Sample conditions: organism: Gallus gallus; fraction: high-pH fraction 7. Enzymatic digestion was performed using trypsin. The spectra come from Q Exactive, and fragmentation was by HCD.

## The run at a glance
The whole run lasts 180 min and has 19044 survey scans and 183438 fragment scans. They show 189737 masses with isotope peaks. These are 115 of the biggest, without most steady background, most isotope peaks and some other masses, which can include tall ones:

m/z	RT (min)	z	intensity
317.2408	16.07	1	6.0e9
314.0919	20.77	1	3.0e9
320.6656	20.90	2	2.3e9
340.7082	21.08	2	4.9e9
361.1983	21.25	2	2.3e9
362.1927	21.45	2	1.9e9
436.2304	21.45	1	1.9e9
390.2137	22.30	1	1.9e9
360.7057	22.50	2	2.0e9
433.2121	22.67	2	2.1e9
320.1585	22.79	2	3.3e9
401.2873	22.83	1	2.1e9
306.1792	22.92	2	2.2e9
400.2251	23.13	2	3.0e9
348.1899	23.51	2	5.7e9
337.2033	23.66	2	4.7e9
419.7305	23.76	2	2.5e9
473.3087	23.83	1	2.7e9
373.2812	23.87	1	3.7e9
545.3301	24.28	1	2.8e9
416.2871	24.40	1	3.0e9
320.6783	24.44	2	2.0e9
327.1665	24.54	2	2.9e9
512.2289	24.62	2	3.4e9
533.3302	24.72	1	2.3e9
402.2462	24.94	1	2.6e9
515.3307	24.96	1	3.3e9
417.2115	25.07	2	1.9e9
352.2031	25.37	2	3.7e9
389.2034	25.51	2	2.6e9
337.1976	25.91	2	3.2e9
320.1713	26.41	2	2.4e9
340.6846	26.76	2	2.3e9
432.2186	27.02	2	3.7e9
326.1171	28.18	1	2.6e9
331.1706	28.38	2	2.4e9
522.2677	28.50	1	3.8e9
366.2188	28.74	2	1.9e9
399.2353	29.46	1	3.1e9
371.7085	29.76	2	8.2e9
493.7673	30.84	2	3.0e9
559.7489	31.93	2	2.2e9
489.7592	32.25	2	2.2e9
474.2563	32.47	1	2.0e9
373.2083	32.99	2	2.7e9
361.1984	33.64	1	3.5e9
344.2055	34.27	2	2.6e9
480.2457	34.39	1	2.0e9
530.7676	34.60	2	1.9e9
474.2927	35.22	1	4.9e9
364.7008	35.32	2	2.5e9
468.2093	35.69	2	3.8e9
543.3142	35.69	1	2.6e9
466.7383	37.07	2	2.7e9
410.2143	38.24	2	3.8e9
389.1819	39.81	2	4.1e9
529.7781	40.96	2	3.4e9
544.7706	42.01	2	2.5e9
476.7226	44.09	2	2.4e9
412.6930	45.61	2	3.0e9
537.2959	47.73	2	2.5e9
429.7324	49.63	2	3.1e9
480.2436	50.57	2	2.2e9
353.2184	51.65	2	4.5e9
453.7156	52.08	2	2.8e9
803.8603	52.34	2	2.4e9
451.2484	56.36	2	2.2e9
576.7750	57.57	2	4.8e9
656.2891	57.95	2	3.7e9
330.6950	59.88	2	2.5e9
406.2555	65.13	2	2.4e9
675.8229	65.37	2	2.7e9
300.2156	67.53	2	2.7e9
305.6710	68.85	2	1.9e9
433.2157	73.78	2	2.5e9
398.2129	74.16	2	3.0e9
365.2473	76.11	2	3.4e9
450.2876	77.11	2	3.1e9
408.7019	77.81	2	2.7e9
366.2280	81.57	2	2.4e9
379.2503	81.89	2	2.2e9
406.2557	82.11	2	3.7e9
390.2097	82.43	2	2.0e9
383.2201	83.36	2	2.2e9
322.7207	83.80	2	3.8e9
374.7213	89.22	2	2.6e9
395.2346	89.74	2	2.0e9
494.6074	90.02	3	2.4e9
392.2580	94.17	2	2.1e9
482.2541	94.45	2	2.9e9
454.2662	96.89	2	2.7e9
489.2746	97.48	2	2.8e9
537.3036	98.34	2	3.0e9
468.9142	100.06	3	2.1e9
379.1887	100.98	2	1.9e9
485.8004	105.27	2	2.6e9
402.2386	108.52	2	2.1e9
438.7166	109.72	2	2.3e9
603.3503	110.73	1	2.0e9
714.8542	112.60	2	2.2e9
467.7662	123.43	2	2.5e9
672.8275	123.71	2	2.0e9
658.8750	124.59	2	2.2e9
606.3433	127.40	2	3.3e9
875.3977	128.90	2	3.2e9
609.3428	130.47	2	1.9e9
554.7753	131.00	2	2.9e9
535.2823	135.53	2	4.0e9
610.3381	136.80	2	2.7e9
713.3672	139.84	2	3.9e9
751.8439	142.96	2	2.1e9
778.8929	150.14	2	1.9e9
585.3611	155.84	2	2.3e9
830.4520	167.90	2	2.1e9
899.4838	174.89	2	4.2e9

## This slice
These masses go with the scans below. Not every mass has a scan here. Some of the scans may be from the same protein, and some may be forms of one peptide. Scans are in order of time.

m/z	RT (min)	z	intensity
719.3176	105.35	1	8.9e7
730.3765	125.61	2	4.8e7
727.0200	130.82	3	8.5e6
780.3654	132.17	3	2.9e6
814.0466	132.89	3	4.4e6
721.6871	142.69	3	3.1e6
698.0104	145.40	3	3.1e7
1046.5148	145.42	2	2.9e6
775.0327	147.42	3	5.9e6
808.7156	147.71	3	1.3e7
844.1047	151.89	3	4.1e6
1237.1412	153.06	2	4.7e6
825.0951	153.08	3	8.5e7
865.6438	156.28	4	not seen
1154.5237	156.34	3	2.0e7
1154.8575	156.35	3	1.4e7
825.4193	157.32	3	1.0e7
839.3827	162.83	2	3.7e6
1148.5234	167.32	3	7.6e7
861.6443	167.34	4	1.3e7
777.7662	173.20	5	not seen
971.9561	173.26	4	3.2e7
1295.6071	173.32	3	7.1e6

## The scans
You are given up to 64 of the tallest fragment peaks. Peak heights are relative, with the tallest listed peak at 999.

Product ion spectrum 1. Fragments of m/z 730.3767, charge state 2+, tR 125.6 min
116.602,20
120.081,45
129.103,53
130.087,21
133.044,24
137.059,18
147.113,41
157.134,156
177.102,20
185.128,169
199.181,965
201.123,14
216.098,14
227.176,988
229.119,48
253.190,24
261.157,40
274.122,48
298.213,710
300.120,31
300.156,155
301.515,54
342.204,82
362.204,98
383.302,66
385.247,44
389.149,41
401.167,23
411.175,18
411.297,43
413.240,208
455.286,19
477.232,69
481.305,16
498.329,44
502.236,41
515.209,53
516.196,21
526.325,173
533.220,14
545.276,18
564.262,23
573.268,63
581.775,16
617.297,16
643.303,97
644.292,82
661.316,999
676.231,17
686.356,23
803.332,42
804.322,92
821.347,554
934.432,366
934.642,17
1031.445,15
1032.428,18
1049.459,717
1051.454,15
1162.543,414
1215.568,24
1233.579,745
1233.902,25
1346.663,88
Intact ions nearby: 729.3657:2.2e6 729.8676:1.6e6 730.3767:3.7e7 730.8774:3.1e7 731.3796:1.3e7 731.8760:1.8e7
Labelled peaks: 661.316: y6, 227.176: b2, 199.181: a2, 1233.579: y11, 1049.459: y9, 298.213: b3, 821.347: y7, 1162.543: y10, 934.432: y8, 413.240: internal LALD, 526.325: b5, 185.128: internal LA, 157.134: internal LA-CO, 300.156: internal ALD, 362.204: y3, 643.303: y6-H2O, 804.322: y7-NH3, 1346.663: y12, 644.292: y6-NH3, 342.204: internal LDL, 477.232: y4, 383.302: a4, 573.268: y10-NH3²⁺, 515.209: internal PSDTN, 129.103: y1-H2O, 274.122: internal LC(+57.02), 229.119: internal LD, 498.329: a5, 411.297: b4, 803.332: y7-H2O, 389.149: internal DLC(+57.02), 147.113: y1, 502.236: internal LDLC(+57.02), 261.157: y2, 300.120: internal PSD, 1215.568: y11-H2O, 133.044: imm(C(cam)), 401.167: internal PSDT, 564.262: y5, 130.087: y1-NH3, 1032.428: y9-NH3, 411.175: y7²⁺, 617.297: y11²⁺, 581.775: y10²⁺, 1031.445: y9-H2O, 201.123: internal LD-CO, 216.098: internal TN
Leading candidate: ILALDLC(+57.02)PSDTNK
Assignment confidence: very strong
Source protein: Pre-mRNA-processing factor 19 (PRPF19, Q5ZMA2)

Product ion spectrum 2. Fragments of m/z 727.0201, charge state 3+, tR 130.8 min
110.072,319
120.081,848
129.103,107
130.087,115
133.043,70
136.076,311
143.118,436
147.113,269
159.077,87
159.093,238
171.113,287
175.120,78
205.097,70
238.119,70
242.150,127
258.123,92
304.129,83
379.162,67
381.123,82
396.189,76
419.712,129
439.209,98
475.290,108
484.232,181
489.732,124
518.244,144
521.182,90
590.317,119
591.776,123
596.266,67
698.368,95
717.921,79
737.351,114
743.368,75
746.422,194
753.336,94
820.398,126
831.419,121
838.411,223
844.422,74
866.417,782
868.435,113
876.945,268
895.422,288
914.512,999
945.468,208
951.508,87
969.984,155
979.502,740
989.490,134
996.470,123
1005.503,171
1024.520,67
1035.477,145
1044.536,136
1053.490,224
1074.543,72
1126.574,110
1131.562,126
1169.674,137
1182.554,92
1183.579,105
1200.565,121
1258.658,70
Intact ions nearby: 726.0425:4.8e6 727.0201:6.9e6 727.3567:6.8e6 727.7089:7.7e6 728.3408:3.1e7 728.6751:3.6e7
Labelled peaks: 120.081: imm(F), 866.417: b8, 979.502: b9, 143.118: internal GL-CO, 110.072: imm(H), 895.422: y8, 171.113: internal GL, 147.113: y1, 1053.490: y10, 484.232: b4, 1035.477: y10-H2O, 518.244: y10-H2O²⁺, 989.490: y10-CH4SO, 242.150: internal QI, 820.398: y7-H2O, 489.732: y9-H2O²⁺, 591.776: y11-H2O²⁺, 996.470: y9, 831.419: y8-CH4SO, 1200.565: y11, 590.317: y5, 130.087: y1-NH3, 737.351: y6, 1126.574: b10, 475.290: y4, 129.103: y1-H2O, 439.209: y8-H2O²⁺, 753.336: b7, 1182.554: y11-H2O, 951.508: a9, 159.077: internal GT, 205.097: internal FG
Leading candidate: AQFHPDGLIFGTGTM(+15.99)DSQIK
Assignment confidence: very strong
Source protein: Pre-mRNA-processing factor 19 (PRPF19, Q5ZMA2)

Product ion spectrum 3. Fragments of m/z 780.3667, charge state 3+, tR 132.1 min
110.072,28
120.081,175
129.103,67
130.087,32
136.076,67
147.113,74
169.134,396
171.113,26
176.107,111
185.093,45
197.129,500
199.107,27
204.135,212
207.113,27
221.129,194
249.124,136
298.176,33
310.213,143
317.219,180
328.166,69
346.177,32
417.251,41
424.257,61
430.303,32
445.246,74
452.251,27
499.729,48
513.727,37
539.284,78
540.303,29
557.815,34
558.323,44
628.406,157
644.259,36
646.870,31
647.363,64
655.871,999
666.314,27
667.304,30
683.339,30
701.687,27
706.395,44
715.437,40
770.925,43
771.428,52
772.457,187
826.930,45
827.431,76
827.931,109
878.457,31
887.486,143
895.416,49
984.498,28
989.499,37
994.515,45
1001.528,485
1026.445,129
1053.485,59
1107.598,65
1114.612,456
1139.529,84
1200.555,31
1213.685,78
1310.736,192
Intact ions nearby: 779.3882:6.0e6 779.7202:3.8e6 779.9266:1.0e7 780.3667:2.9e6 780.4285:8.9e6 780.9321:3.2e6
Relative to scan 2, this peptide measures about 160.04 Da heavier. The peaks in common include scan 2's y1, y8, y10 and y11. Moved by the same mass: that scan's b4 to 644.259 (b5 here), b8 to 1026.445 (b9 here), b9 to 1139.529 (b10 here).
Labelled peaks: 120.081: imm(F), 1026.445: b9, 1139.529: b10, 147.113: y1, 129.103: y1-H2O, 1053.485: y10, 895.416: y8, 513.727: b9²⁺, 644.259: b5, 130.087: y1-NH3, 1200.555: y11, 110.072: imm(H)
Leading candidate: C(+57.02)AQFHPDGLIFGTGTM(+15.99)DSQIK
Assignment confidence: moderate
Source protein: Pre-mRNA-processing factor 19 (PRPF19, Q5ZMA2), if the peptide is right

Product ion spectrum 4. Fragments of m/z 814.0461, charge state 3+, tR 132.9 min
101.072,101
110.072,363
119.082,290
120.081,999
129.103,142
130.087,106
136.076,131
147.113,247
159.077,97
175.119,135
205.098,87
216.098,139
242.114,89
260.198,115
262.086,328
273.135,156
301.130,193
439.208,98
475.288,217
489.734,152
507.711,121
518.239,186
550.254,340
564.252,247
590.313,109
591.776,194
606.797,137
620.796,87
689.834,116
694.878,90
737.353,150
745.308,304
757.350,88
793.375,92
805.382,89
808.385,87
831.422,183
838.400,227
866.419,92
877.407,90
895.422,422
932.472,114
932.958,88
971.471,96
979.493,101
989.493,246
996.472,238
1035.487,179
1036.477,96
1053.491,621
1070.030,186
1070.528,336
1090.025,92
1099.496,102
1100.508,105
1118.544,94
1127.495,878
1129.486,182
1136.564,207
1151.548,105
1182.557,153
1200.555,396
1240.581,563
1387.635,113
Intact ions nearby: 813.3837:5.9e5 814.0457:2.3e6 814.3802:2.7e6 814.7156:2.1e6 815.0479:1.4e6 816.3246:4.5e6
Compared with scan 2, the neutral mass is about 261.08 Da heavier. Recurring here: that scan's y1, y4, y5, y6, y8, y9, y10 and y11. Shifted by that mass: that scan's b4 to 745.308 (b6 here), b8 to 1127.495 (b10 here), b9 to 1240.581 (b11 here), b10 to 1387.635 (b12 here).
Labelled peaks: 120.081: imm(F), 1127.495: b10, 1053.491: y10, 1240.581: b11, 895.422: y8, 1200.555: y11, 110.072: imm(H), 262.086: b2, 745.308: b6, 147.113: y1, 564.252: b10²⁺, 989.493: y10-CH4SO, 996.472: y9, 838.400: y7, 475.288: y4, 1136.564: y11-CH4SO, 591.776: y11-H2O²⁺, 518.239: y10-H2O²⁺, 831.422: y8-CH4SO, 1035.487: y10-H2O, 1182.557: y11-H2O, 489.734: y9-H2O²⁺, 737.353: y6, 129.103: y1-H2O, 216.098: internal SQ, 507.711: b9²⁺, 260.198: y2, 932.472: y9-CH4SO, 1387.635: b12, 590.313: y5, 130.087: y1-NH3, 1100.508: a10 13C, 1099.496: a10, 101.072: imm(Q), 439.208: y8-H2O²⁺, 159.077: internal GT, 1090.025: y20²⁺, 877.407: y8-H2O, 620.796: b11²⁺, 205.098: internal FG
Leading candidate: TC(+57.02)AQFHPDGLIFGTGTM(+15.99)DSQIK
Assignment confidence: very strong
Source protein: Pre-mRNA-processing factor 19 (PRPF19, Q5ZMA2)

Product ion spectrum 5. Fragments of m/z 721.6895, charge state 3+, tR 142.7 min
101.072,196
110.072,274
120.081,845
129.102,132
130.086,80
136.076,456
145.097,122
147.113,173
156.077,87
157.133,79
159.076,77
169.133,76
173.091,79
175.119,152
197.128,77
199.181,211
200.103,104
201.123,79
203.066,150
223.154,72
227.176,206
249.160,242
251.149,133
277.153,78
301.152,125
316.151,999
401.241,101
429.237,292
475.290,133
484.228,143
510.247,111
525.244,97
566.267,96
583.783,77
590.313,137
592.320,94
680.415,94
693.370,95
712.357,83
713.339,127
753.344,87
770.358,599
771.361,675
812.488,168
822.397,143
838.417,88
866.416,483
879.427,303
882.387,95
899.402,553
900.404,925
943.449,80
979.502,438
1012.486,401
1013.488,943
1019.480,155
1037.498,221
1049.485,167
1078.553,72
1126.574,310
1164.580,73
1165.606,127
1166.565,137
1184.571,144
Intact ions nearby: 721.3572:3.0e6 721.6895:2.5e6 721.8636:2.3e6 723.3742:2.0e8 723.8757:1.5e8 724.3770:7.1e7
Against scan 2, this peptide measures about 15.99 Da lighter. Recurring here: that scan's b4, b7, b8, b9, b10, y1, y4 and y5. Shifted by that mass: scan 2's y8 to 879.427, y10 to 1037.498, y11 to 1184.571.
Labelled peaks: 120.081: imm(F), 866.416: b8, 979.502: b9, 1126.574: b10, 879.427: y8, 110.072: imm(H), 1037.498: y10, 101.072: imm(Q), 147.113: y1, 1019.480: y10-H2O, 1184.571: y11, 822.397: y7, 484.228: b4, 1166.565: b11-NH3, 590.313: y5, 475.290: y4, 129.102: y1-H2O, 713.339: b14-NH3²⁺, 510.247: y10-H2O²⁺, 200.103: b2, 838.417: a8, 753.344: b7, 130.086: y1-NH3, 943.449: b18-H2O²⁺, 583.783: b11-NH3²⁺
Leading candidate: AQFHPDGLIFGTGTMDSQIK
Assignment confidence: very strong
Source protein: Pre-mRNA-processing factor 19 (PRPF19, Q5ZMA2)

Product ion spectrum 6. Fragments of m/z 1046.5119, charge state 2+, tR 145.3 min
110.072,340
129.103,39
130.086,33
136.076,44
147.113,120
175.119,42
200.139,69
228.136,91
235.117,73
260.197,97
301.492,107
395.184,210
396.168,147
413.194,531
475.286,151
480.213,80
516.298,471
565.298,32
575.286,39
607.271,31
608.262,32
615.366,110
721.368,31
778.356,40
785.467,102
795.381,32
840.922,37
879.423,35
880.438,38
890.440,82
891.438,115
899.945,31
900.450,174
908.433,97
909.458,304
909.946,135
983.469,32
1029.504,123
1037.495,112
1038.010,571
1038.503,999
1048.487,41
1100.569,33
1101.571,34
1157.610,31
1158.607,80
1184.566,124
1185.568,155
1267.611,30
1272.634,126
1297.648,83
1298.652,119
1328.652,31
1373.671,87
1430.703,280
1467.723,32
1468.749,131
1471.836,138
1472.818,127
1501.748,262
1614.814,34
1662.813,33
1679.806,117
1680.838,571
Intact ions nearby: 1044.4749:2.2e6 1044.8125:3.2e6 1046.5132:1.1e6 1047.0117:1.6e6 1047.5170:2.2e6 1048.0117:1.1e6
Against scan 5, this peptide measures about 71.04 Da lighter. The peaks in common include that scan's y1, y4, y8, y10 and y11. Moved by the same mass: that scan's b4 to 413.194 (b3 here), b8 to 795.381 (b7 here).
Labelled peaks: 1038.503: b9-NH3, 1038.010: precursor-NH3²⁺, 413.194: b3, 110.072: imm(H), 395.184: b3-H2O, 1185.568: y11 13C, 475.286: y4, 396.168: b3-NH3, 1184.566: y11, 147.113: y1, 1298.652: y12 13C, 891.438: b8-NH3, 1037.495: y10, 260.197: y2, 1297.648: y12, 235.117: internal HP, 778.356: b7-NH3, 129.103: y1-H2O, 879.423: y8, 1662.813: y16-NH3, 130.086: y1-NH3, 795.381: b7, 899.945: y17-H2O²⁺, 607.271: b5-H2O
Leading candidate: QFHPDGLIFGTGTMDSQIK
Assignment confidence: very strong
Source protein: Pre-mRNA-processing factor 19 (PRPF19, Q5ZMA2)

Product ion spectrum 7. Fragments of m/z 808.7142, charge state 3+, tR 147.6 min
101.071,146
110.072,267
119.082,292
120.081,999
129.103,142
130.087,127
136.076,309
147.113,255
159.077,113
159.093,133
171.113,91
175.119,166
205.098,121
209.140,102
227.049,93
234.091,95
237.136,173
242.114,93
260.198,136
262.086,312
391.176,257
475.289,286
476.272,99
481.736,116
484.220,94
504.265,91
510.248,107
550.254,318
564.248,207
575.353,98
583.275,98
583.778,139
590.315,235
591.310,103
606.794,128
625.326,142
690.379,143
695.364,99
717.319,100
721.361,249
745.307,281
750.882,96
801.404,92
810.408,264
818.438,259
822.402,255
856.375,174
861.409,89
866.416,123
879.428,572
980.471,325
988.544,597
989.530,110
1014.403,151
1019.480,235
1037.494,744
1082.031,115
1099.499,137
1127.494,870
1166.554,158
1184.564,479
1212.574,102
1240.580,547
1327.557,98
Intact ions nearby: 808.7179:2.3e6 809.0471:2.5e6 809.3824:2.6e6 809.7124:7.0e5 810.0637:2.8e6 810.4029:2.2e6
Against scan 4, this peptide measures about 16.00 Da lighter. Recurring here: scan 4's b6, b10, b10²⁺, b11, y1, y2, y4 and y5. Shifted by that mass: that scan's y6 to 721.361, y7 to 822.402, y8 to 879.428, y9 to 980.471, y10 to 1037.494.
Labelled peaks: 120.081: imm(F), 1127.494: b10, 1037.494: y10, 879.428: y8, 1240.580: b11, 1184.564: y11, 980.471: y9, 262.086: b2, 475.289: y4, 745.307: b6, 110.072: imm(H), 147.113: y1, 822.402: y7, 721.361: y6, 1019.480: y10-H2O, 590.315: y5, 564.248: b10²⁺, 1166.554: y11-H2O, 1014.403: b9, 101.071: imm(Q), 129.103: y1-H2O, 583.778: y11-H2O²⁺, 1099.499: a10, 260.198: y2, 130.087: y1-NH3, 205.098: internal FG, 481.736: y9-H2O²⁺, 1082.031: y20²⁺, 159.077: internal GT, 510.248: y10-H2O²⁺, 1212.574: precursor²⁺, 717.319: a6, 234.091: a2, 171.113: internal GL, 861.409: y8-H2O
Leading candidate: TC(+57.02)AQFHPDGLIFGTGTMDSQIK
Assignment confidence: very strong
Source protein: Pre-mRNA-processing factor 19 (PRPF19, Q5ZMA2)

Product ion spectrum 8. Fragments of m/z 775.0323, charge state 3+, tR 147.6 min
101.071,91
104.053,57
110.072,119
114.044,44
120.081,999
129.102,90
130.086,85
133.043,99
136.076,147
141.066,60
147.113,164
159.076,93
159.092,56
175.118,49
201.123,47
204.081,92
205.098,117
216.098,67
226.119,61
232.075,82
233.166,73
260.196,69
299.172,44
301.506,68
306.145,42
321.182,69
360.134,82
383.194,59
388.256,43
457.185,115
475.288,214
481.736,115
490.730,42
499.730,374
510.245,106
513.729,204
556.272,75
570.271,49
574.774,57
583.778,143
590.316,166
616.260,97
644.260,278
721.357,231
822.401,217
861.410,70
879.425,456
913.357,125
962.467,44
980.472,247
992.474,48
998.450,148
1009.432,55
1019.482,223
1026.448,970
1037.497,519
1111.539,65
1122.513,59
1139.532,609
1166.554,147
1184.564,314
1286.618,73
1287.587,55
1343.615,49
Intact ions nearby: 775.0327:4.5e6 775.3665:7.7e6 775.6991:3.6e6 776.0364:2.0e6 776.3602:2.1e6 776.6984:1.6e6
Against scan 7, the neutral mass is about 101.05 Da lighter. Shared peaks include that scan's y4, y5, y6, y7, y8, y9, y10 and y11. Shifted by that mass, divided by the ion's charge: that scan's b6 to 644.260 (b5 here), b9 to 913.357 (b8 here), b10 to 1026.448 (b9 here), b10²⁺ to 513.729 (b9²⁺ here), b11 to 1139.532 (b10 here).
Labelled peaks: 120.081: imm(F), 1026.448: b9, 1139.532: b10, 1037.497: y10, 879.425: y8, 1184.564: y11, 644.260: b5, 980.472: y9, 721.357: y6, 1019.482: y10-H2O, 822.401: y7, 475.288: y4, 513.729: b9²⁺, 590.316: y5, 147.113: y1, 998.450: a9, 1166.554: y11-H2O, 583.778: y11-H2O²⁺, 913.357: b8, 110.072: imm(H), 205.098: internal FG, 457.185: b8²⁺, 481.736: y9-H2O²⁺, 510.245: y10-H2O²⁺, 133.043: a1, 159.076: internal GT, 204.081: a2, 101.071: imm(Q), 129.102: y1-H2O, 130.086: y1-NH3, 360.134: b3, 232.075: b2, 861.410: y8-H2O, 260.196: y2, 216.098: internal SQ, 1111.539: a10, 141.066: internal GT-H2O, 383.194: internal PDGL, 1122.513: b10-NH3, 104.053: imm(M), 1009.432: b9-NH3, 570.271: b10²⁺, 1343.615: b12, 962.467: y9-H2O, 388.256: y3, 306.145: internal FGT
Leading candidate: C(+57.02)AQFHPDGLIFGTGTMDSQIK
Assignment confidence: very strong
Source protein: Pre-mRNA-processing factor 19 (PRPF19, Q5ZMA2)

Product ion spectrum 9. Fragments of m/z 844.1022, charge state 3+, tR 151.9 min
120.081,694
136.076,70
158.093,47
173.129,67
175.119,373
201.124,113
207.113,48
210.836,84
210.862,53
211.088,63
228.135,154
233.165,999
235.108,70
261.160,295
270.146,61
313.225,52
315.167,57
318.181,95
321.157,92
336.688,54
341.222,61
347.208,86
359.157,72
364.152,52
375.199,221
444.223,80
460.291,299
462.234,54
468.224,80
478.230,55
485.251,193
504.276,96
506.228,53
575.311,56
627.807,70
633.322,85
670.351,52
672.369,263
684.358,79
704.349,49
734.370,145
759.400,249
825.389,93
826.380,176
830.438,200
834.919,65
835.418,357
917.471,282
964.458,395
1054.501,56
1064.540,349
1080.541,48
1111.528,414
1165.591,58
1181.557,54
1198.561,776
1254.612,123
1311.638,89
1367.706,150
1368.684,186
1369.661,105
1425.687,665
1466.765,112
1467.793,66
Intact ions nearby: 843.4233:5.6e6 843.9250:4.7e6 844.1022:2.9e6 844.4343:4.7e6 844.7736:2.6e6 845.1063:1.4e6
Labelled peaks: 120.081: imm(F), 175.119: y1, 1064.540: y10, 460.291: y4, 917.471: y9, 672.369: y6, 759.400: y7, 830.438: y8, 1367.706: b12, 1254.612: b11, 201.124: b2, 1466.765: b13, 684.358: b12²⁺, 627.807: b11²⁺, 173.129: a2, 270.146: b3-H2O, 1165.591: y21²⁺, 575.311: y5, 336.688: y6²⁺, 158.093: y1-NH3
Leading candidate: VTSVVFH(+57.02)PSQDLVFSASPDATIR
Assignment confidence: moderate
Other candidates: VTSVVFHPSQD(+57.02)LVFSASPDATIR - very weak
The site of the modification is ambiguous.
Source protein: Pre-mRNA-processing factor 19 (PRPF19, Q5ZMA2), if the peptide is right

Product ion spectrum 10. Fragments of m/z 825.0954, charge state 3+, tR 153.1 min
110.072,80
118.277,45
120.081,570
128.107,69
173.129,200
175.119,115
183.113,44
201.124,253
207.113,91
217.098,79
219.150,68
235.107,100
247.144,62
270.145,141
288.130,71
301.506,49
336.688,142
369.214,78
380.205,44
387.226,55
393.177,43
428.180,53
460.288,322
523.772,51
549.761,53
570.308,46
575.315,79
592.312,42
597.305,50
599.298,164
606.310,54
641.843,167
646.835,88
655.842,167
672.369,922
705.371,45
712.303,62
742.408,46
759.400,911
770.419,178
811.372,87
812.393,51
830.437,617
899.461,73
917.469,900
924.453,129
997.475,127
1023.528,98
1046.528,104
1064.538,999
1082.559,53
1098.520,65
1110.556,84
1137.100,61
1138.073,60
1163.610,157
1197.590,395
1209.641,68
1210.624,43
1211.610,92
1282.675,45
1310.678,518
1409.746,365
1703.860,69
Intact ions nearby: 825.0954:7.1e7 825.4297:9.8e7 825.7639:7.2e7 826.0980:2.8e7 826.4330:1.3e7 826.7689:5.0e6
Labelled peaks: 1064.538: y10, 672.369: y6, 759.400: y7, 917.469: y9, 830.437: y8, 120.081: imm(F), 1310.678: b12, 1197.590: b11, 1409.746: b13, 460.288: y4, 201.124: b2, 173.129: a2, 770.419: b7, 655.842: b12²⁺, 599.298: b11²⁺, 1163.610: y11, 336.688: y6²⁺, 270.145: b3-H2O, 175.119: y1, 1046.528: y10-H2O, 235.107: internal FS, 207.113: internal FS-CO, 646.835: b12-H2O²⁺, 110.072: imm(H), 575.315: y5, 217.098: internal FS-H2O, 369.214: b4-H2O, 899.461: y9-H2O, 1703.860: y16, 219.150: internal VF-CO, 247.144: internal VF, 387.226: b4, 1082.559: b10, 428.180: internal PSQD, 523.772: y10-H2O²⁺, 705.371: b13²⁺, 1282.675: a12, 380.205: y7²⁺, 183.113: b2-H2O, 393.177: internal FSAS
Leading candidate: VTSVVFHPSQDLVFSASPDATIR
Assignment confidence: very strong
Source protein: Pre-mRNA-processing factor 19 (PRPF19, Q5ZMA2)

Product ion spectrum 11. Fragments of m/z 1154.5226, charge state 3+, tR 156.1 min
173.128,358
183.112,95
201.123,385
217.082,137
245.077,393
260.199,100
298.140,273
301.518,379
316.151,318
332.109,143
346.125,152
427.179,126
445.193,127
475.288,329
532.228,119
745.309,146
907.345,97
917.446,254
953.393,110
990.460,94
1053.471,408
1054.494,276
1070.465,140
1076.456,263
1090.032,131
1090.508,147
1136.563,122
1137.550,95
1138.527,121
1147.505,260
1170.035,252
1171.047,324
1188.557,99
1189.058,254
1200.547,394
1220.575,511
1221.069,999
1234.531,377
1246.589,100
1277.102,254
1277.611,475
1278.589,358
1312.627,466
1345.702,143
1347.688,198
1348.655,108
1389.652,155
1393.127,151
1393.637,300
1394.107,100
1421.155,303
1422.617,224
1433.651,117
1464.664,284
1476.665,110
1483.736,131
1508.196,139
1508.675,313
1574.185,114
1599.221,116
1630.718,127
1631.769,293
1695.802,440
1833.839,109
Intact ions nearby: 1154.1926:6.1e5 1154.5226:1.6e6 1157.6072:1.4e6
Labelled peaks: 1221.069: y22²⁺ 13C, 1220.575: y22²⁺, 1277.611: y23²⁺ 13C, 1312.627: y24²⁺, 1695.802: y16, 1053.471: y10, 1200.547: y11, 245.077: internal DE, 201.123: b2, 173.128: a2, 475.288: y4, 316.151: b3, 1421.155: y26²⁺, 1464.664: y27²⁺, 1054.494: y19²⁺, 298.140: b3-H2O, 1277.102: y23²⁺, 1170.035: y21²⁺, 346.125: internal TDE, 332.109: internal DES, 1508.196: y28²⁺, 217.082: internal TD, 1483.736: y14, 1090.032: y20²⁺, 445.193: b4, 427.179: b4-H2O, 1136.563: y11-CH4SO, 532.228: b5, 260.199: y2, 907.345: b9, 183.112: b2-H2O, 990.460: y18²⁺
Leading candidate: VTDESSGC(+57.02)ALTC(+57.02)AQFHPDGLIFGTGTM(+15.99)DSQIK via the M+2 peak
Assignment confidence: very strong
Source protein: Pre-mRNA-processing factor 19 (PRPF19, Q5ZMA2)

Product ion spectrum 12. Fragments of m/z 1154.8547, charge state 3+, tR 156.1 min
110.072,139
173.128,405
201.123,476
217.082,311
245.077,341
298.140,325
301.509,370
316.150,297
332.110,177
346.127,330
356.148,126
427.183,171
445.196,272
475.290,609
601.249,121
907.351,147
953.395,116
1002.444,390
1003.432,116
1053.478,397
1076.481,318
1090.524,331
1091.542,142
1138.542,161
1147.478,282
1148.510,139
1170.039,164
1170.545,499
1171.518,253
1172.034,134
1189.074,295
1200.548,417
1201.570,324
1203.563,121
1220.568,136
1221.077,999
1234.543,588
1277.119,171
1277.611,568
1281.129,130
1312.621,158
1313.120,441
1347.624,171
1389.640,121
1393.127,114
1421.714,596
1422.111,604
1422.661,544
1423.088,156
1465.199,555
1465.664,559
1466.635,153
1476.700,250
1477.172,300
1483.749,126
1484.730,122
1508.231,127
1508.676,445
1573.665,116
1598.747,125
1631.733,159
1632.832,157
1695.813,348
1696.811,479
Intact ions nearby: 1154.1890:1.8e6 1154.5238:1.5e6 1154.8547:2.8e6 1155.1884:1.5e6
Labelled peaks: 1221.077: y22²⁺, 475.290: y4, 1277.611: y23²⁺, 1170.545: y21²⁺, 1696.811: y16 13C, 201.123: b2, 1508.676: y28²⁺, 1313.120: y24²⁺, 1200.548: y11, 173.128: a2, 1053.478: y10, 1695.813: y16, 245.077: internal DE, 1090.524: y20²⁺, 346.127: internal TDE, 298.140: b3-H2O, 217.082: internal TD, 316.150: b3, 445.196: b4, 332.110: internal DES, 427.183: b4-H2O, 1138.542: y21-CH4SO²⁺, 907.351: b9, 110.072: imm(H), 1148.510: precursor-NH3³⁺, 1281.129: y24-CH4SO²⁺, 1483.749: y14, 1598.747: y15, 601.249: b6-H2O, 1393.127: y25²⁺
Leading candidate: VTDESSGC(+57.02)ALTC(+57.02)AQ(+0.98)FHPDGLIFGTGTM(+15.99)DSQIK via the M+2 peak
Assignment confidence: strong
Other candidates: VTDESSGC(+57.02)ALTC(+57.02)AQFHPDGLIFGTGTM(+15.99)DSQIK via the M+3 peak - very weak
A deamidated peptide is hard to tell from a heavier isotope of the unmodified one.
Source protein: Pre-mRNA-processing factor 19 (PRPF19, Q5ZMA2)

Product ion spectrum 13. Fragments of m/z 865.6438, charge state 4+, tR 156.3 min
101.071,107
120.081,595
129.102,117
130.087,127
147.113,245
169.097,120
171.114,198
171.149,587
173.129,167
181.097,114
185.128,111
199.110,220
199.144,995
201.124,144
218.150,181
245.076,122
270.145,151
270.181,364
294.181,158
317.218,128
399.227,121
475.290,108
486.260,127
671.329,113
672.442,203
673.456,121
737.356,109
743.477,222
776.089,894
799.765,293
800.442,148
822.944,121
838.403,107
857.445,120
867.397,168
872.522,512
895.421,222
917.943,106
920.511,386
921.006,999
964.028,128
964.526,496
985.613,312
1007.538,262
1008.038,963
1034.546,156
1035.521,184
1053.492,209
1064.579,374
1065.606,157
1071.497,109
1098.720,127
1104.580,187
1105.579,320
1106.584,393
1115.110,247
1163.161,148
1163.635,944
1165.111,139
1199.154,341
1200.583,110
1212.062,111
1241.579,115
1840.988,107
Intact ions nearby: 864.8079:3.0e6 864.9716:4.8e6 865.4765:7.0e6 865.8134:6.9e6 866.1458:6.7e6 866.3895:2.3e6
Compared with scan 4, this peptide measures about 1019.43 Da heavier. Shared peaks include that scan's y1, y4, y6, y7, y8 and y10.
Labelled peaks: 120.081: imm(F), 147.113: y1, 895.421: y8, 1053.492: y10, 173.129: a2, 201.124: b2, 130.087: y1-NH3, 129.102: y1-H2O, 1212.062: y22-NH3²⁺, 737.356: y6, 475.290: y4, 838.403: y7, 101.071: imm(Q)
Leading candidate: VTDESSGC(+57.02)ALTC(+57.02)AQFHPDGLIFGTGTM(+15.99)DSQIK
Assignment confidence: weak
Source protein: Pre-mRNA-processing factor 19 (PRPF19, Q5ZMA2), if the peptide is right

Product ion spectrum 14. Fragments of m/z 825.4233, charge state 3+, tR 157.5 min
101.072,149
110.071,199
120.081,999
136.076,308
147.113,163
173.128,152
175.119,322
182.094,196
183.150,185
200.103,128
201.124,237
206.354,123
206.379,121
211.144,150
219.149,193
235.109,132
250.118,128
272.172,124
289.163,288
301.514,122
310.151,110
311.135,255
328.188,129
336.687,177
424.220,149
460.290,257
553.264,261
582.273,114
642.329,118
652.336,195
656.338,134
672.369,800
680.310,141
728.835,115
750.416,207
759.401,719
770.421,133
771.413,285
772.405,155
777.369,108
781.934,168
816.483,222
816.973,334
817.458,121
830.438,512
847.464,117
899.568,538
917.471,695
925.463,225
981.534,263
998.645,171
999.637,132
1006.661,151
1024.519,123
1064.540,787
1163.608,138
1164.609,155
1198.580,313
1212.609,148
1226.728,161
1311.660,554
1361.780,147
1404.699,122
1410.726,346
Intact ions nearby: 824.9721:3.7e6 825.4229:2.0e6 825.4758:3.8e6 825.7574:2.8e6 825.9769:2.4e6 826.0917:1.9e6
Relative to scan 10, the neutral mass is about 0.98 Da heavier. Shared peaks include scan 10's y4, y6, y6²⁺, y7, y8, y9, y10 and y11. Shifted by that mass, divided by the ion's charge: that scan's b11 to 1198.580, b12 to 1311.660, b12²⁺ to 656.338, b13 to 1410.726.
Labelled peaks: 120.081: imm(F), 672.369: y6, 1064.540: y10, 759.401: y7, 917.471: y9, 1311.660: b12, 830.438: y8, 1410.726: b13, 175.119: y1, 1198.580: b11, 460.290: y4, 201.124: b2, 110.071: imm(H), 336.687: y6²⁺, 1164.609: y11 13C, 173.128: a2, 1163.608: y11, 656.338: b12²⁺, 770.421: b7, 235.109: internal FS, 328.188: internal DLV
Leading candidate: VTSVVFHPSQ(+0.98)DLVFSASPDATIR
Assignment confidence: strong
Source protein: Pre-mRNA-processing factor 19 (PRPF19, Q5ZMA2)

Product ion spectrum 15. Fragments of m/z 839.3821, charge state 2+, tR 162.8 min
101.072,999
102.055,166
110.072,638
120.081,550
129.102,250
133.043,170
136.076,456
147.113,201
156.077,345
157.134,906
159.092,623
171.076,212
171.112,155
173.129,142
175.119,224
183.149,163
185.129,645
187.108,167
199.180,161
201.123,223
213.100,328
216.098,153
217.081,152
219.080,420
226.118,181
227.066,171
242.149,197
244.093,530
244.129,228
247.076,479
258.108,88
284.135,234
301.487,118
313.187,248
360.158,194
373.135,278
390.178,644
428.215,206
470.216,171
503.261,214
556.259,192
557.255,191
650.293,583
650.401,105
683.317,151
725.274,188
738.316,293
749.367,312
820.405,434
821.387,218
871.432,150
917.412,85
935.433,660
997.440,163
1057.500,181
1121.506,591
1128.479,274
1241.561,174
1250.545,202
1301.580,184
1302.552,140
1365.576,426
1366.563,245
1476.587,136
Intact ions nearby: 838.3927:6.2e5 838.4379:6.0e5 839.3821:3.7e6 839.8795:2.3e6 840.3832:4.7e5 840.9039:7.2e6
Labelled peaks: 101.072: imm(Q), 157.134: a2, 935.433: y8, 185.129: b2, 390.178: y3, 110.072: imm(H), 159.092: imm(W), 1121.506: y9, 650.293: y5, 120.081: imm(F), 244.093: internal QD, 820.405: y7, 1365.576: y11, 749.367: y6, 738.316: y12-H2O²⁺, 373.135: internal QDE, 313.187: b3, 503.261: y4, 428.215: b4, 1250.545: y10, 242.149: internal LQ, 557.255: b5, 1301.580: y11-CH4SO, 102.055: imm(E), 171.112: internal AV, 216.098: internal QD-CO, 871.432: y8-CH4SO, 917.412: y8-H2O
Leading candidate: ALQDEWDAVM(+15.99)LHSF
Assignment confidence: very strong
Source protein: Pre-mRNA-processing factor 19 (PRPF19, Q5ZMA2)

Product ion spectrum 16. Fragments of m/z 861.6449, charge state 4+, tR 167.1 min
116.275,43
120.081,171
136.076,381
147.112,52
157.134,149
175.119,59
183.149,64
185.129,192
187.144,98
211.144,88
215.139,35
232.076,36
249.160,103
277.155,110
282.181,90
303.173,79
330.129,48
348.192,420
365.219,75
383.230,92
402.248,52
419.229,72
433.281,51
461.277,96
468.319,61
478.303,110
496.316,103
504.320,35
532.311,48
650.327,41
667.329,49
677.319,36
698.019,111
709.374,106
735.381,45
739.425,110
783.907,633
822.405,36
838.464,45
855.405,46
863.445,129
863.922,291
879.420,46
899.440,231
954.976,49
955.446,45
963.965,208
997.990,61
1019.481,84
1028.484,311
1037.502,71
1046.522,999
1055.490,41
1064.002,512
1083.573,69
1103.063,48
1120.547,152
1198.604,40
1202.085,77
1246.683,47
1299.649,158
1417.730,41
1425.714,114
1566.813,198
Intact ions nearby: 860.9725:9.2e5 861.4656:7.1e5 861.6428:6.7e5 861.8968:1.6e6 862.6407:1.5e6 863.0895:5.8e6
Compared with scan 7, this peptide measures about 1019.43 Da heavier. Shared peaks include that scan's y1, y7, y8 and y10.
Labelled peaks: 1046.522: y19²⁺, 120.081: imm(F), 698.019: y19³⁺, 1019.481: y10-H2O, 1037.502: y10, 147.112: y1, 879.420: y8, 822.405: y7
Leading candidate: VTDESSGC(+57.02)ALTC(+57.02)AQFHPDGLIFGTGTMDSQIK
Assignment confidence: weak
Source protein: Pre-mRNA-processing factor 19 (PRPF19, Q5ZMA2), if the peptide is right

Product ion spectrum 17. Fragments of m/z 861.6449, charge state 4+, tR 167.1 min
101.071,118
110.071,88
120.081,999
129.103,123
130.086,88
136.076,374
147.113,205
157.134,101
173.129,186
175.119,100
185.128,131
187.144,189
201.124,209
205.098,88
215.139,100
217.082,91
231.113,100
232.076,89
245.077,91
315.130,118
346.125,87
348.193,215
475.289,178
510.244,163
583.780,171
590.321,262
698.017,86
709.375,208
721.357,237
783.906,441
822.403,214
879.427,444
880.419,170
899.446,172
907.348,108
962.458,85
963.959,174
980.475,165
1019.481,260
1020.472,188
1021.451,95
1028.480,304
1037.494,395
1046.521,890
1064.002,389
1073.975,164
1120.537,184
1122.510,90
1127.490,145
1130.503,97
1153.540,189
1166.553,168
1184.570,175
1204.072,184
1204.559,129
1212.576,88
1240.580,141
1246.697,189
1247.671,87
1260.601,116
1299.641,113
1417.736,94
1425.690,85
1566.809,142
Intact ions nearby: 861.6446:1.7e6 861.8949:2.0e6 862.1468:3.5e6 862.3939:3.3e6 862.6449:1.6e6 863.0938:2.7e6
Compared with scan 7, this peptide measures about 1019.43 Da heavier. Shared peaks include scan 7's y4, y5, y6, y7, y8, y9, y10 and y11. Moved by the same mass, divided by the ion's charge: scan 7's b10²⁺ to 1073.975 (b20²⁺ here).
Labelled peaks: 120.081: imm(F), 1046.521: y19²⁺, 879.427: y8, 1037.494: y10, 590.321: y5, 1019.481: y10-H2O, 721.357: y6, 822.403: y7, 201.124: b2, 147.113: y1, 1153.540: y21-NH3²⁺, 187.144: internal LT-CO, 1020.472: y10-NH3, 173.129: a2, 1204.072: y22-NH3²⁺, 475.289: y4, 1184.570: y11, 583.780: y11-H2O²⁺, 1166.553: y11-H2O, 980.475: y9, 1073.975: b20²⁺, 510.244: y10-H2O²⁺, 185.128: internal AL, 129.103: y1-H2O, 101.071: imm(Q), 1260.601: y23-NH3²⁺, 907.348: b9, 157.134: internal AL-CO, 215.139: internal LT, 1130.503: b21²⁺, 217.082: internal TD, 245.077: internal DE, 232.076: internal C(+57.02)A, 110.071: imm(H), 130.086: y1-NH3, 1212.576: y22²⁺, 205.098: internal FG, 346.125: internal TDE, 698.017: y19³⁺, 962.458: y9-H2O
Leading candidate: VTDESSGC(+57.02)ALTC(+57.02)AQFHPDGLIFGTGTMDSQIK
Assignment confidence: strong
Source protein: Pre-mRNA-processing factor 19 (PRPF19, Q5ZMA2)

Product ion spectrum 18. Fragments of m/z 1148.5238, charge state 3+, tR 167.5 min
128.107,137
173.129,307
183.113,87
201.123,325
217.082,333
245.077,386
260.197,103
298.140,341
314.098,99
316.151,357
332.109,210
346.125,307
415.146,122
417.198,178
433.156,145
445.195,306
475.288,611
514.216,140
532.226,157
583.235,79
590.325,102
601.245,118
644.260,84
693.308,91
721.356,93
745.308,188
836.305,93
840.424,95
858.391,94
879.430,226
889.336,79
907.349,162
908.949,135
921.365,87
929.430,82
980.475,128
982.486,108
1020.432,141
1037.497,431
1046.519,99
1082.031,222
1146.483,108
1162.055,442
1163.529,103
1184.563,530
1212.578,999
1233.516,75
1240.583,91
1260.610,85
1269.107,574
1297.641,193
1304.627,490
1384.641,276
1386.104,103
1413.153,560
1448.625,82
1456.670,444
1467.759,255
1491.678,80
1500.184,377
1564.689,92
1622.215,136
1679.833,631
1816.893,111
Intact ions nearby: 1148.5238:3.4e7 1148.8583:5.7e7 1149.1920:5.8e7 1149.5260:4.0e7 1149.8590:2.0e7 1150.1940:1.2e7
Same neutral mass as scan 17, at another charge and at about the same time. Recurring here: scan 17's y5, y6, y8, y9, y10, y11, y19²⁺ and y22²⁺.
Labelled peaks: 1212.578: y22²⁺, 1679.833: y16, 475.288: y4, 1269.107: y23²⁺, 1413.153: y26²⁺, 1184.563: y11, 1304.627: y24²⁺, 1456.670: y27²⁺, 1162.055: y21²⁺, 1037.497: y10, 245.077: internal DE, 1500.184: y28²⁺, 316.151: b3, 298.140: b3-H2O, 217.082: internal TD, 201.123: b2, 346.125: internal TDE, 173.129: a2, 445.195: b4, 1384.641: y25²⁺, 1467.759: y14, 879.430: y8, 1082.031: y20²⁺, 332.109: internal DES, 1297.641: y12, 417.198: a4, 907.349: b9, 532.226: b5, 433.156: internal TDES, 1020.432: b10, 514.216: b5-H2O, 1622.215: y30²⁺, 908.949: y17²⁺, 980.475: y9, 601.245: b6-H2O, 1816.893: y17, 982.486: y18²⁺, 260.197: y2, 590.325: y5, 1046.519: y19²⁺, 314.098: internal DES-H2O, 840.424: y16²⁺, 836.305: b8, 721.356: y6, 1564.689: y29²⁺, 183.113: b2-H2O, 1260.610: y23-NH3²⁺, 1491.678: y28-NH3²⁺, 889.336: b9-H2O
Leading candidate: VTDESSGC(+57.02)ALTC(+57.02)AQFHPDGLIFGTGTMDSQIK
Assignment confidence: very strong
Source protein: Pre-mRNA-processing factor 19 (PRPF19, Q5ZMA2)

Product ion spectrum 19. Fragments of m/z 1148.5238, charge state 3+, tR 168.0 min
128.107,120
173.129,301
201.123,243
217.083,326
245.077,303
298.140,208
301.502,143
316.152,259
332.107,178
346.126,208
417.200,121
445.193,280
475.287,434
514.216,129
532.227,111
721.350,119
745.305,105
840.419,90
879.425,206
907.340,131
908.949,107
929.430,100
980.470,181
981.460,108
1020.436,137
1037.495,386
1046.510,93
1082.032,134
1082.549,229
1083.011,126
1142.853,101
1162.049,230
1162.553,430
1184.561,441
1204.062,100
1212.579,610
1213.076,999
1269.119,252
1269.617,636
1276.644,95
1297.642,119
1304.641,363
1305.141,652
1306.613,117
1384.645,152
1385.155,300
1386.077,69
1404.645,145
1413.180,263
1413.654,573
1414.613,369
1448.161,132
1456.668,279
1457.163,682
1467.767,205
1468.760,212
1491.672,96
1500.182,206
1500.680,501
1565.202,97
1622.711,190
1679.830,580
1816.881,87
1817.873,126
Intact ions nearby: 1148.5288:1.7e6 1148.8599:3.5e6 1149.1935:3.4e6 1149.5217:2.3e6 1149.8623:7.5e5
The same precursor as scan 18. Shared peaks include scan 18's y21²⁺, y22²⁺, y23²⁺, y24²⁺, y25²⁺, y26²⁺, y27²⁺ and y28²⁺.
Labelled peaks: 1213.076: y22²⁺ 13C, 1457.163: y27²⁺ 13C, 1305.141: y24²⁺ 13C, 1269.617: y23²⁺ 13C, 1212.579: y22²⁺, 1679.830: y16, 1500.680: y28²⁺ 13C, 1184.561: y11, 475.287: y4, 1162.553: y21²⁺ 13C, 1037.495: y10, 1304.641: y24²⁺, 217.083: internal TD, 245.077: internal DE, 173.129: a2, 1385.155: y25²⁺ 13C, 445.193: b4, 1456.668: y27²⁺, 1413.180: y26²⁺, 316.152: b3, 1269.119: y23²⁺, 201.123: b2, 1162.049: y21²⁺, 1468.760: y14 13C, 298.140: b3-H2O, 346.126: internal TDE, 1500.182: y28²⁺, 879.425: y8, 1467.767: y14, 980.470: y9, 332.107: internal DES, 1384.645: y25²⁺, 1404.645: y26-NH3²⁺, 1020.436: b10, 1082.032: y20²⁺, 1448.161: y27-NH3²⁺, 907.340: b9, 514.216: b5-H2O, 1817.873: y17 13C, 417.200: a4, 721.350: y6, 1297.642: y12, 532.227: b5, 908.949: y17²⁺, 1142.853: precursor-NH3³⁺, 1204.062: b22²⁺, 1491.672: y28-NH3²⁺, 1046.510: y19²⁺, 840.419: y16²⁺, 1816.881: y17
Leading candidate: VTDESSGC(+57.02)ALTC(+57.02)AQFHPDGLIFGTGTMDSQIK
Assignment confidence: very strong
Source protein: Pre-mRNA-processing factor 19 (PRPF19, Q5ZMA2)

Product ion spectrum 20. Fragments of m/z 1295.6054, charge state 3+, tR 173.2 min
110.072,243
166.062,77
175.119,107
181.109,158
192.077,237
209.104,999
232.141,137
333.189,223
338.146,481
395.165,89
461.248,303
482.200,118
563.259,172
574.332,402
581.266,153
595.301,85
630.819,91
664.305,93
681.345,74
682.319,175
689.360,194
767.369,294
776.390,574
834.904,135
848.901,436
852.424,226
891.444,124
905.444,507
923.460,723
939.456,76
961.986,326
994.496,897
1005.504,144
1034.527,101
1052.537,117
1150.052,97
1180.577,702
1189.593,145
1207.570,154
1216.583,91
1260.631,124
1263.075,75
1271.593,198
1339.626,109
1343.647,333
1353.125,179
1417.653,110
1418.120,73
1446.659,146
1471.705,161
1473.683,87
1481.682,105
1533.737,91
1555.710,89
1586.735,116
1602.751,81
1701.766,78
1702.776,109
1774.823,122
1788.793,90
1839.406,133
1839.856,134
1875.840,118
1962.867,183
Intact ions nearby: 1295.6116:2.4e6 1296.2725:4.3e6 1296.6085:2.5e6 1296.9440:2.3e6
Labelled peaks: 209.104: b2, 994.496: y9, 923.460: y8, 1180.577: y10, 776.390: y7, 905.444: b18²⁺, 338.146: b3, 848.901: b17²⁺, 574.332: y5, 1343.647: y11, 961.986: b19²⁺, 461.248: y4, 767.369: b16²⁺, 110.072: imm(H), 852.424: b9, 333.189: y3, 1271.593: b25²⁺, 689.360: y6, 1962.867: y17, 1353.125: b26²⁺, 682.319: b7, 563.259: b6-H2O, 1471.705: y12, 181.109: a2, 1207.570: b24²⁺, 581.266: b6, 1189.593: b12, 1005.504: b20²⁺, 232.141: y2, 1260.631: b13, 482.200: b5, 1052.537: b11, 1586.735: y13, 1702.776: y14 13C, 175.119: y1, 1481.682: b28²⁺, 1034.527: b11-H2O, 1150.052: b23²⁺, 664.305: b7-H2O, 630.819: b13²⁺, 1533.737: b16, 1788.793: y15, 395.165: b4, 1473.683: y26²⁺, 595.301: b12²⁺, 1701.766: y14, 939.456: b10, 1263.075: b25-NH3²⁺, 681.345: b14²⁺
Leading candidate: AHEGSVTGLSLHATGDYLLSSSDDQYWAFSDIQTGR
Assignment confidence: very strong
Source protein: Pre-mRNA-processing factor 19 (PRPF19, Q5ZMA2)

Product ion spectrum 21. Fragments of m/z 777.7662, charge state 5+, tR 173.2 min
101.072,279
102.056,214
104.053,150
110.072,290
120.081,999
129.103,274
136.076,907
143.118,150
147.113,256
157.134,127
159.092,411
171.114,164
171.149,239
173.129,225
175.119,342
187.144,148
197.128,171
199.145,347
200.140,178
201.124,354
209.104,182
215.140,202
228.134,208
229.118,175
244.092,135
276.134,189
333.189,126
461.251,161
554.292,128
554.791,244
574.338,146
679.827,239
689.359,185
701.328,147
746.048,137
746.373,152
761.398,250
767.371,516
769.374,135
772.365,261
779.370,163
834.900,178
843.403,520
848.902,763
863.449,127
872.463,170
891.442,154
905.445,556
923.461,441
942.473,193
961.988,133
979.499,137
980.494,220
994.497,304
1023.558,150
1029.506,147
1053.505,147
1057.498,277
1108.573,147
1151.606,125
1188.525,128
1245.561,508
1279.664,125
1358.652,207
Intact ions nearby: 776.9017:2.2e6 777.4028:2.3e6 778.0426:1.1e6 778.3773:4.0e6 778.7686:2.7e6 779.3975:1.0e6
The same neutral mass as scan 20, in a different charge state and at about the same time. The peaks in common include that scan's b19²⁺, y1, y3, y4, y5, y6, y8 and y9.
Labelled peaks: 120.081: imm(F), 136.076: imm(Y), 848.902: b17²⁺, 905.445: b18²⁺, 767.371: b16²⁺, 923.461: y8, 159.092: imm(W), 175.119: y1, 994.497: y9, 110.072: imm(H), 101.072: imm(Q), 102.056: imm(E), 689.359: y6, 209.104: b2, 461.251: y4, 574.338: y5, 961.988: b19²⁺, 333.189: y3
Leading candidate: AHEGSVTGLSLHATGDYLLSSSDDQYWAFSDIQTGR
Assignment confidence: strong
Source protein: Pre-mRNA-processing factor 19 (PRPF19, Q5ZMA2)

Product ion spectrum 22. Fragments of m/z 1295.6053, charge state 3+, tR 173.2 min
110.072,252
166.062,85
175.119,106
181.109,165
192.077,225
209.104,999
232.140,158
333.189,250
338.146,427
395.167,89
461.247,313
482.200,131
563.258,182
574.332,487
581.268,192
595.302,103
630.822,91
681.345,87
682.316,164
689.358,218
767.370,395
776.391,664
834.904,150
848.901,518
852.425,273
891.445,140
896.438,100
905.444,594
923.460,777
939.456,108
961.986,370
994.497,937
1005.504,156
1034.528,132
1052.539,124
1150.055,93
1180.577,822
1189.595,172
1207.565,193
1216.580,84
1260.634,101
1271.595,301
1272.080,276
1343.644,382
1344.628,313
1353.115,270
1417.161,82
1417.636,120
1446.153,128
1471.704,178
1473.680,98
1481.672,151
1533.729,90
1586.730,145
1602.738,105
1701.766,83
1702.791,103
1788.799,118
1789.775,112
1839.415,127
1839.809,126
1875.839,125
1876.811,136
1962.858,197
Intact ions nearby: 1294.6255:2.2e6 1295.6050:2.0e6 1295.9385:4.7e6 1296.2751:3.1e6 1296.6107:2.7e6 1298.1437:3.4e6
Same precursor as scan 20 and at about the same time. Recurring here: scan 20's y10, y11, y12, y13, y14, y15, y17 and y26²⁺.
Labelled peaks: 209.104: b2, 994.497: y9, 1180.577: y10, 923.460: y8, 776.391: y7, 905.444: b18²⁺, 848.901: b17²⁺, 574.332: y5, 338.146: b3, 767.370: b16²⁺, 1343.644: y11, 961.986: b19²⁺, 461.247: y4, 1271.595: b25²⁺, 852.425: b9, 1353.115: b26²⁺, 110.072: imm(H), 333.189: y3, 689.358: y6, 1962.858: y17, 1207.565: b24²⁺, 581.268: b6, 563.258: b6-H2O, 1471.704: y12, 1189.595: b12, 181.109: a2, 682.316: b7, 232.140: y2, 1005.504: b20²⁺, 1481.672: b28²⁺, 1586.730: y13, 1034.528: b11-H2O, 482.200: b5, 1446.153: b27²⁺, 1052.539: b11, 1788.799: y15, 939.456: b10, 175.119: y1, 595.302: b12²⁺, 1260.634: b13, 896.438: b18-H2O²⁺, 1473.680: y26²⁺, 1150.055: b23²⁺, 630.822: b13²⁺, 1533.729: b16, 395.167: b4, 681.345: b14²⁺, 1701.766: y14
Leading candidate: AHEGSVTGLSLHATGDYLLSSSDDQYWAFSDIQTGR
Assignment confidence: very strong
Source protein: Pre-mRNA-processing factor 19 (PRPF19, Q5ZMA2)

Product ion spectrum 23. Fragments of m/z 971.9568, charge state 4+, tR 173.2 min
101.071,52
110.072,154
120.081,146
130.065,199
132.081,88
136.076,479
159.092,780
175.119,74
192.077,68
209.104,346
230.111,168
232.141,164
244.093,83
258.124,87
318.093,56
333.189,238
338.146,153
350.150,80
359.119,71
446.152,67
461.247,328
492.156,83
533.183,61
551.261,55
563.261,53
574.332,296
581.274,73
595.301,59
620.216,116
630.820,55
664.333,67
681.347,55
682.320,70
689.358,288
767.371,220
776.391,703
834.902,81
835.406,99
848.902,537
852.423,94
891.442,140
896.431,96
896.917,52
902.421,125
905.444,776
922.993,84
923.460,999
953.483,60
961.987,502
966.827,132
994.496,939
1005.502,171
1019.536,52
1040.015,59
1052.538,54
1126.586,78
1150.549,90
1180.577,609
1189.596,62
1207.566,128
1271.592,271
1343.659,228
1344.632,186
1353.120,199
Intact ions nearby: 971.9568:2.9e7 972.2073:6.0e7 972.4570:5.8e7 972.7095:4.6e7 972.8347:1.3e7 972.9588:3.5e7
Same neutral mass as scan 21, at another charge and at about the same time. The peaks in common include that scan's b19²⁺, y1, y3, y4, y5, y6, y8 and y9.
Labelled peaks: 923.460: y8, 994.496: y9, 159.092: imm(W), 905.444: b18²⁺, 776.391: y7, 1180.577: y10, 848.902: b17²⁺, 961.987: b19²⁺, 136.076: imm(Y), 209.104: b2, 461.247: y4, 574.332: y5, 689.358: y6, 1271.592: b25²⁺, 333.189: y3, 767.371: b16²⁺, 1353.120: b26²⁺, 1005.502: b20²⁺, 232.141: y2, 110.072: imm(H), 338.146: b3, 120.081: imm(F), 1207.566: b24²⁺, 902.421: b26³⁺, 896.431: b18-H2O²⁺, 852.423: b9, 258.124: internal WA, 244.093: internal DQ, 350.150: internal YW, 175.119: y1, 581.274: b6, 359.119: internal DDQ, 682.320: b7, 446.152: internal SDDQ, 1189.596: b12, 1040.015: b21-H2O²⁺, 595.301: b12²⁺, 318.093: internal SDD, 630.820: b13²⁺, 681.347: b14²⁺, 1052.538: b11, 563.261: b6-H2O, 101.071: imm(Q)
Leading candidate: AHEGSVTGLSLHATGDYLLSSSDDQYWAFSDIQTGR
Assignment confidence: very strong
Source protein: Pre-mRNA-processing factor 19 (PRPF19, Q5ZMA2)

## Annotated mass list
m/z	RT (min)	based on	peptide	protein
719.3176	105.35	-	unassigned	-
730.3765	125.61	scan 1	ILALDLC(+57.02)PSDTNK	PRPF19
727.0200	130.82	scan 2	AQFHPDGLIFGTGTM(+15.99)DSQIK	PRPF19
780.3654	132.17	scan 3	C(+57.02)AQFHPDGLIFGTGTM(+15.99)DSQIK (uncertain)	PRPF19, if the peptide is right
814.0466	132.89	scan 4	TC(+57.02)AQFHPDGLIFGTGTM(+15.99)DSQIK	PRPF19
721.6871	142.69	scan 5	AQFHPDGLIFGTGTMDSQIK	PRPF19
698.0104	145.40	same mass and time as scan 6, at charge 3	QFHPDGLIFGTGTMDSQIK	PRPF19
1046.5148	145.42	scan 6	QFHPDGLIFGTGTMDSQIK	PRPF19
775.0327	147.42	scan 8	C(+57.02)AQFHPDGLIFGTGTMDSQIK	PRPF19
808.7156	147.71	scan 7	TC(+57.02)AQFHPDGLIFGTGTMDSQIK	PRPF19
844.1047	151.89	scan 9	VTSVVFH(+57.02)PSQDLVFSASPDATIR (uncertain)	PRPF19, if the peptide is right
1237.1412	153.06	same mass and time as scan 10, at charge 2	VTSVVFHPSQDLVFSASPDATIR	PRPF19
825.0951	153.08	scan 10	VTSVVFHPSQDLVFSASPDATIR	PRPF19
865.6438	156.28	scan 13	VTDESSGC(+57.02)ALTC(+57.02)AQFHPDGLIFGTGTM(+15.99)DSQIK (uncertain)	PRPF19, if the peptide is right
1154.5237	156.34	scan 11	VTDESSGC(+57.02)ALTC(+57.02)AQFHPDGLIFGTGTM(+15.99)DSQIK via the M+2 peak	PRPF19
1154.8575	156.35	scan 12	VTDESSGC(+57.02)ALTC(+57.02)AQ(+0.98)FHPDGLIFGTGTM(+15.99)DSQIK via the M+2 peak	PRPF19
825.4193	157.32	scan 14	VTSVVFHPSQ(+0.98)DLVFSASPDATIR	PRPF19
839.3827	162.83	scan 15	ALQDEWDAVM(+15.99)LHSF	PRPF19
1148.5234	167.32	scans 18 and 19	VTDESSGC(+57.02)ALTC(+57.02)AQFHPDGLIFGTGTMDSQIK	PRPF19
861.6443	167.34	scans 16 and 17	VTDESSGC(+57.02)ALTC(+57.02)AQFHPDGLIFGTGTMDSQIK	PRPF19
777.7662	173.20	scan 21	AHEGSVTGLSLHATGDYLLSSSDDQYWAFSDIQTGR	PRPF19
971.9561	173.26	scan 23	AHEGSVTGLSLHATGDYLLSSSDDQYWAFSDIQTGR	PRPF19
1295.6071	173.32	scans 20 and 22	AHEGSVTGLSLHATGDYLLSSSDDQYWAFSDIQTGR	PRPF19

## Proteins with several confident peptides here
- Scans 1, 2, 4, 5, 6, 7, 8, 10, 11, 12, 14, 15, 17, 18, 19, 20, 21, 22 and 23: 9 peptides of Pre-mRNA-processing factor 19 (PRPF19, Q5ZMA2). These scans cover residues 77-90, 225-237, 268-290, 305-340 and 345-376 of its 505 residues. Scans 3, 9, 13 and 16 may belong here too.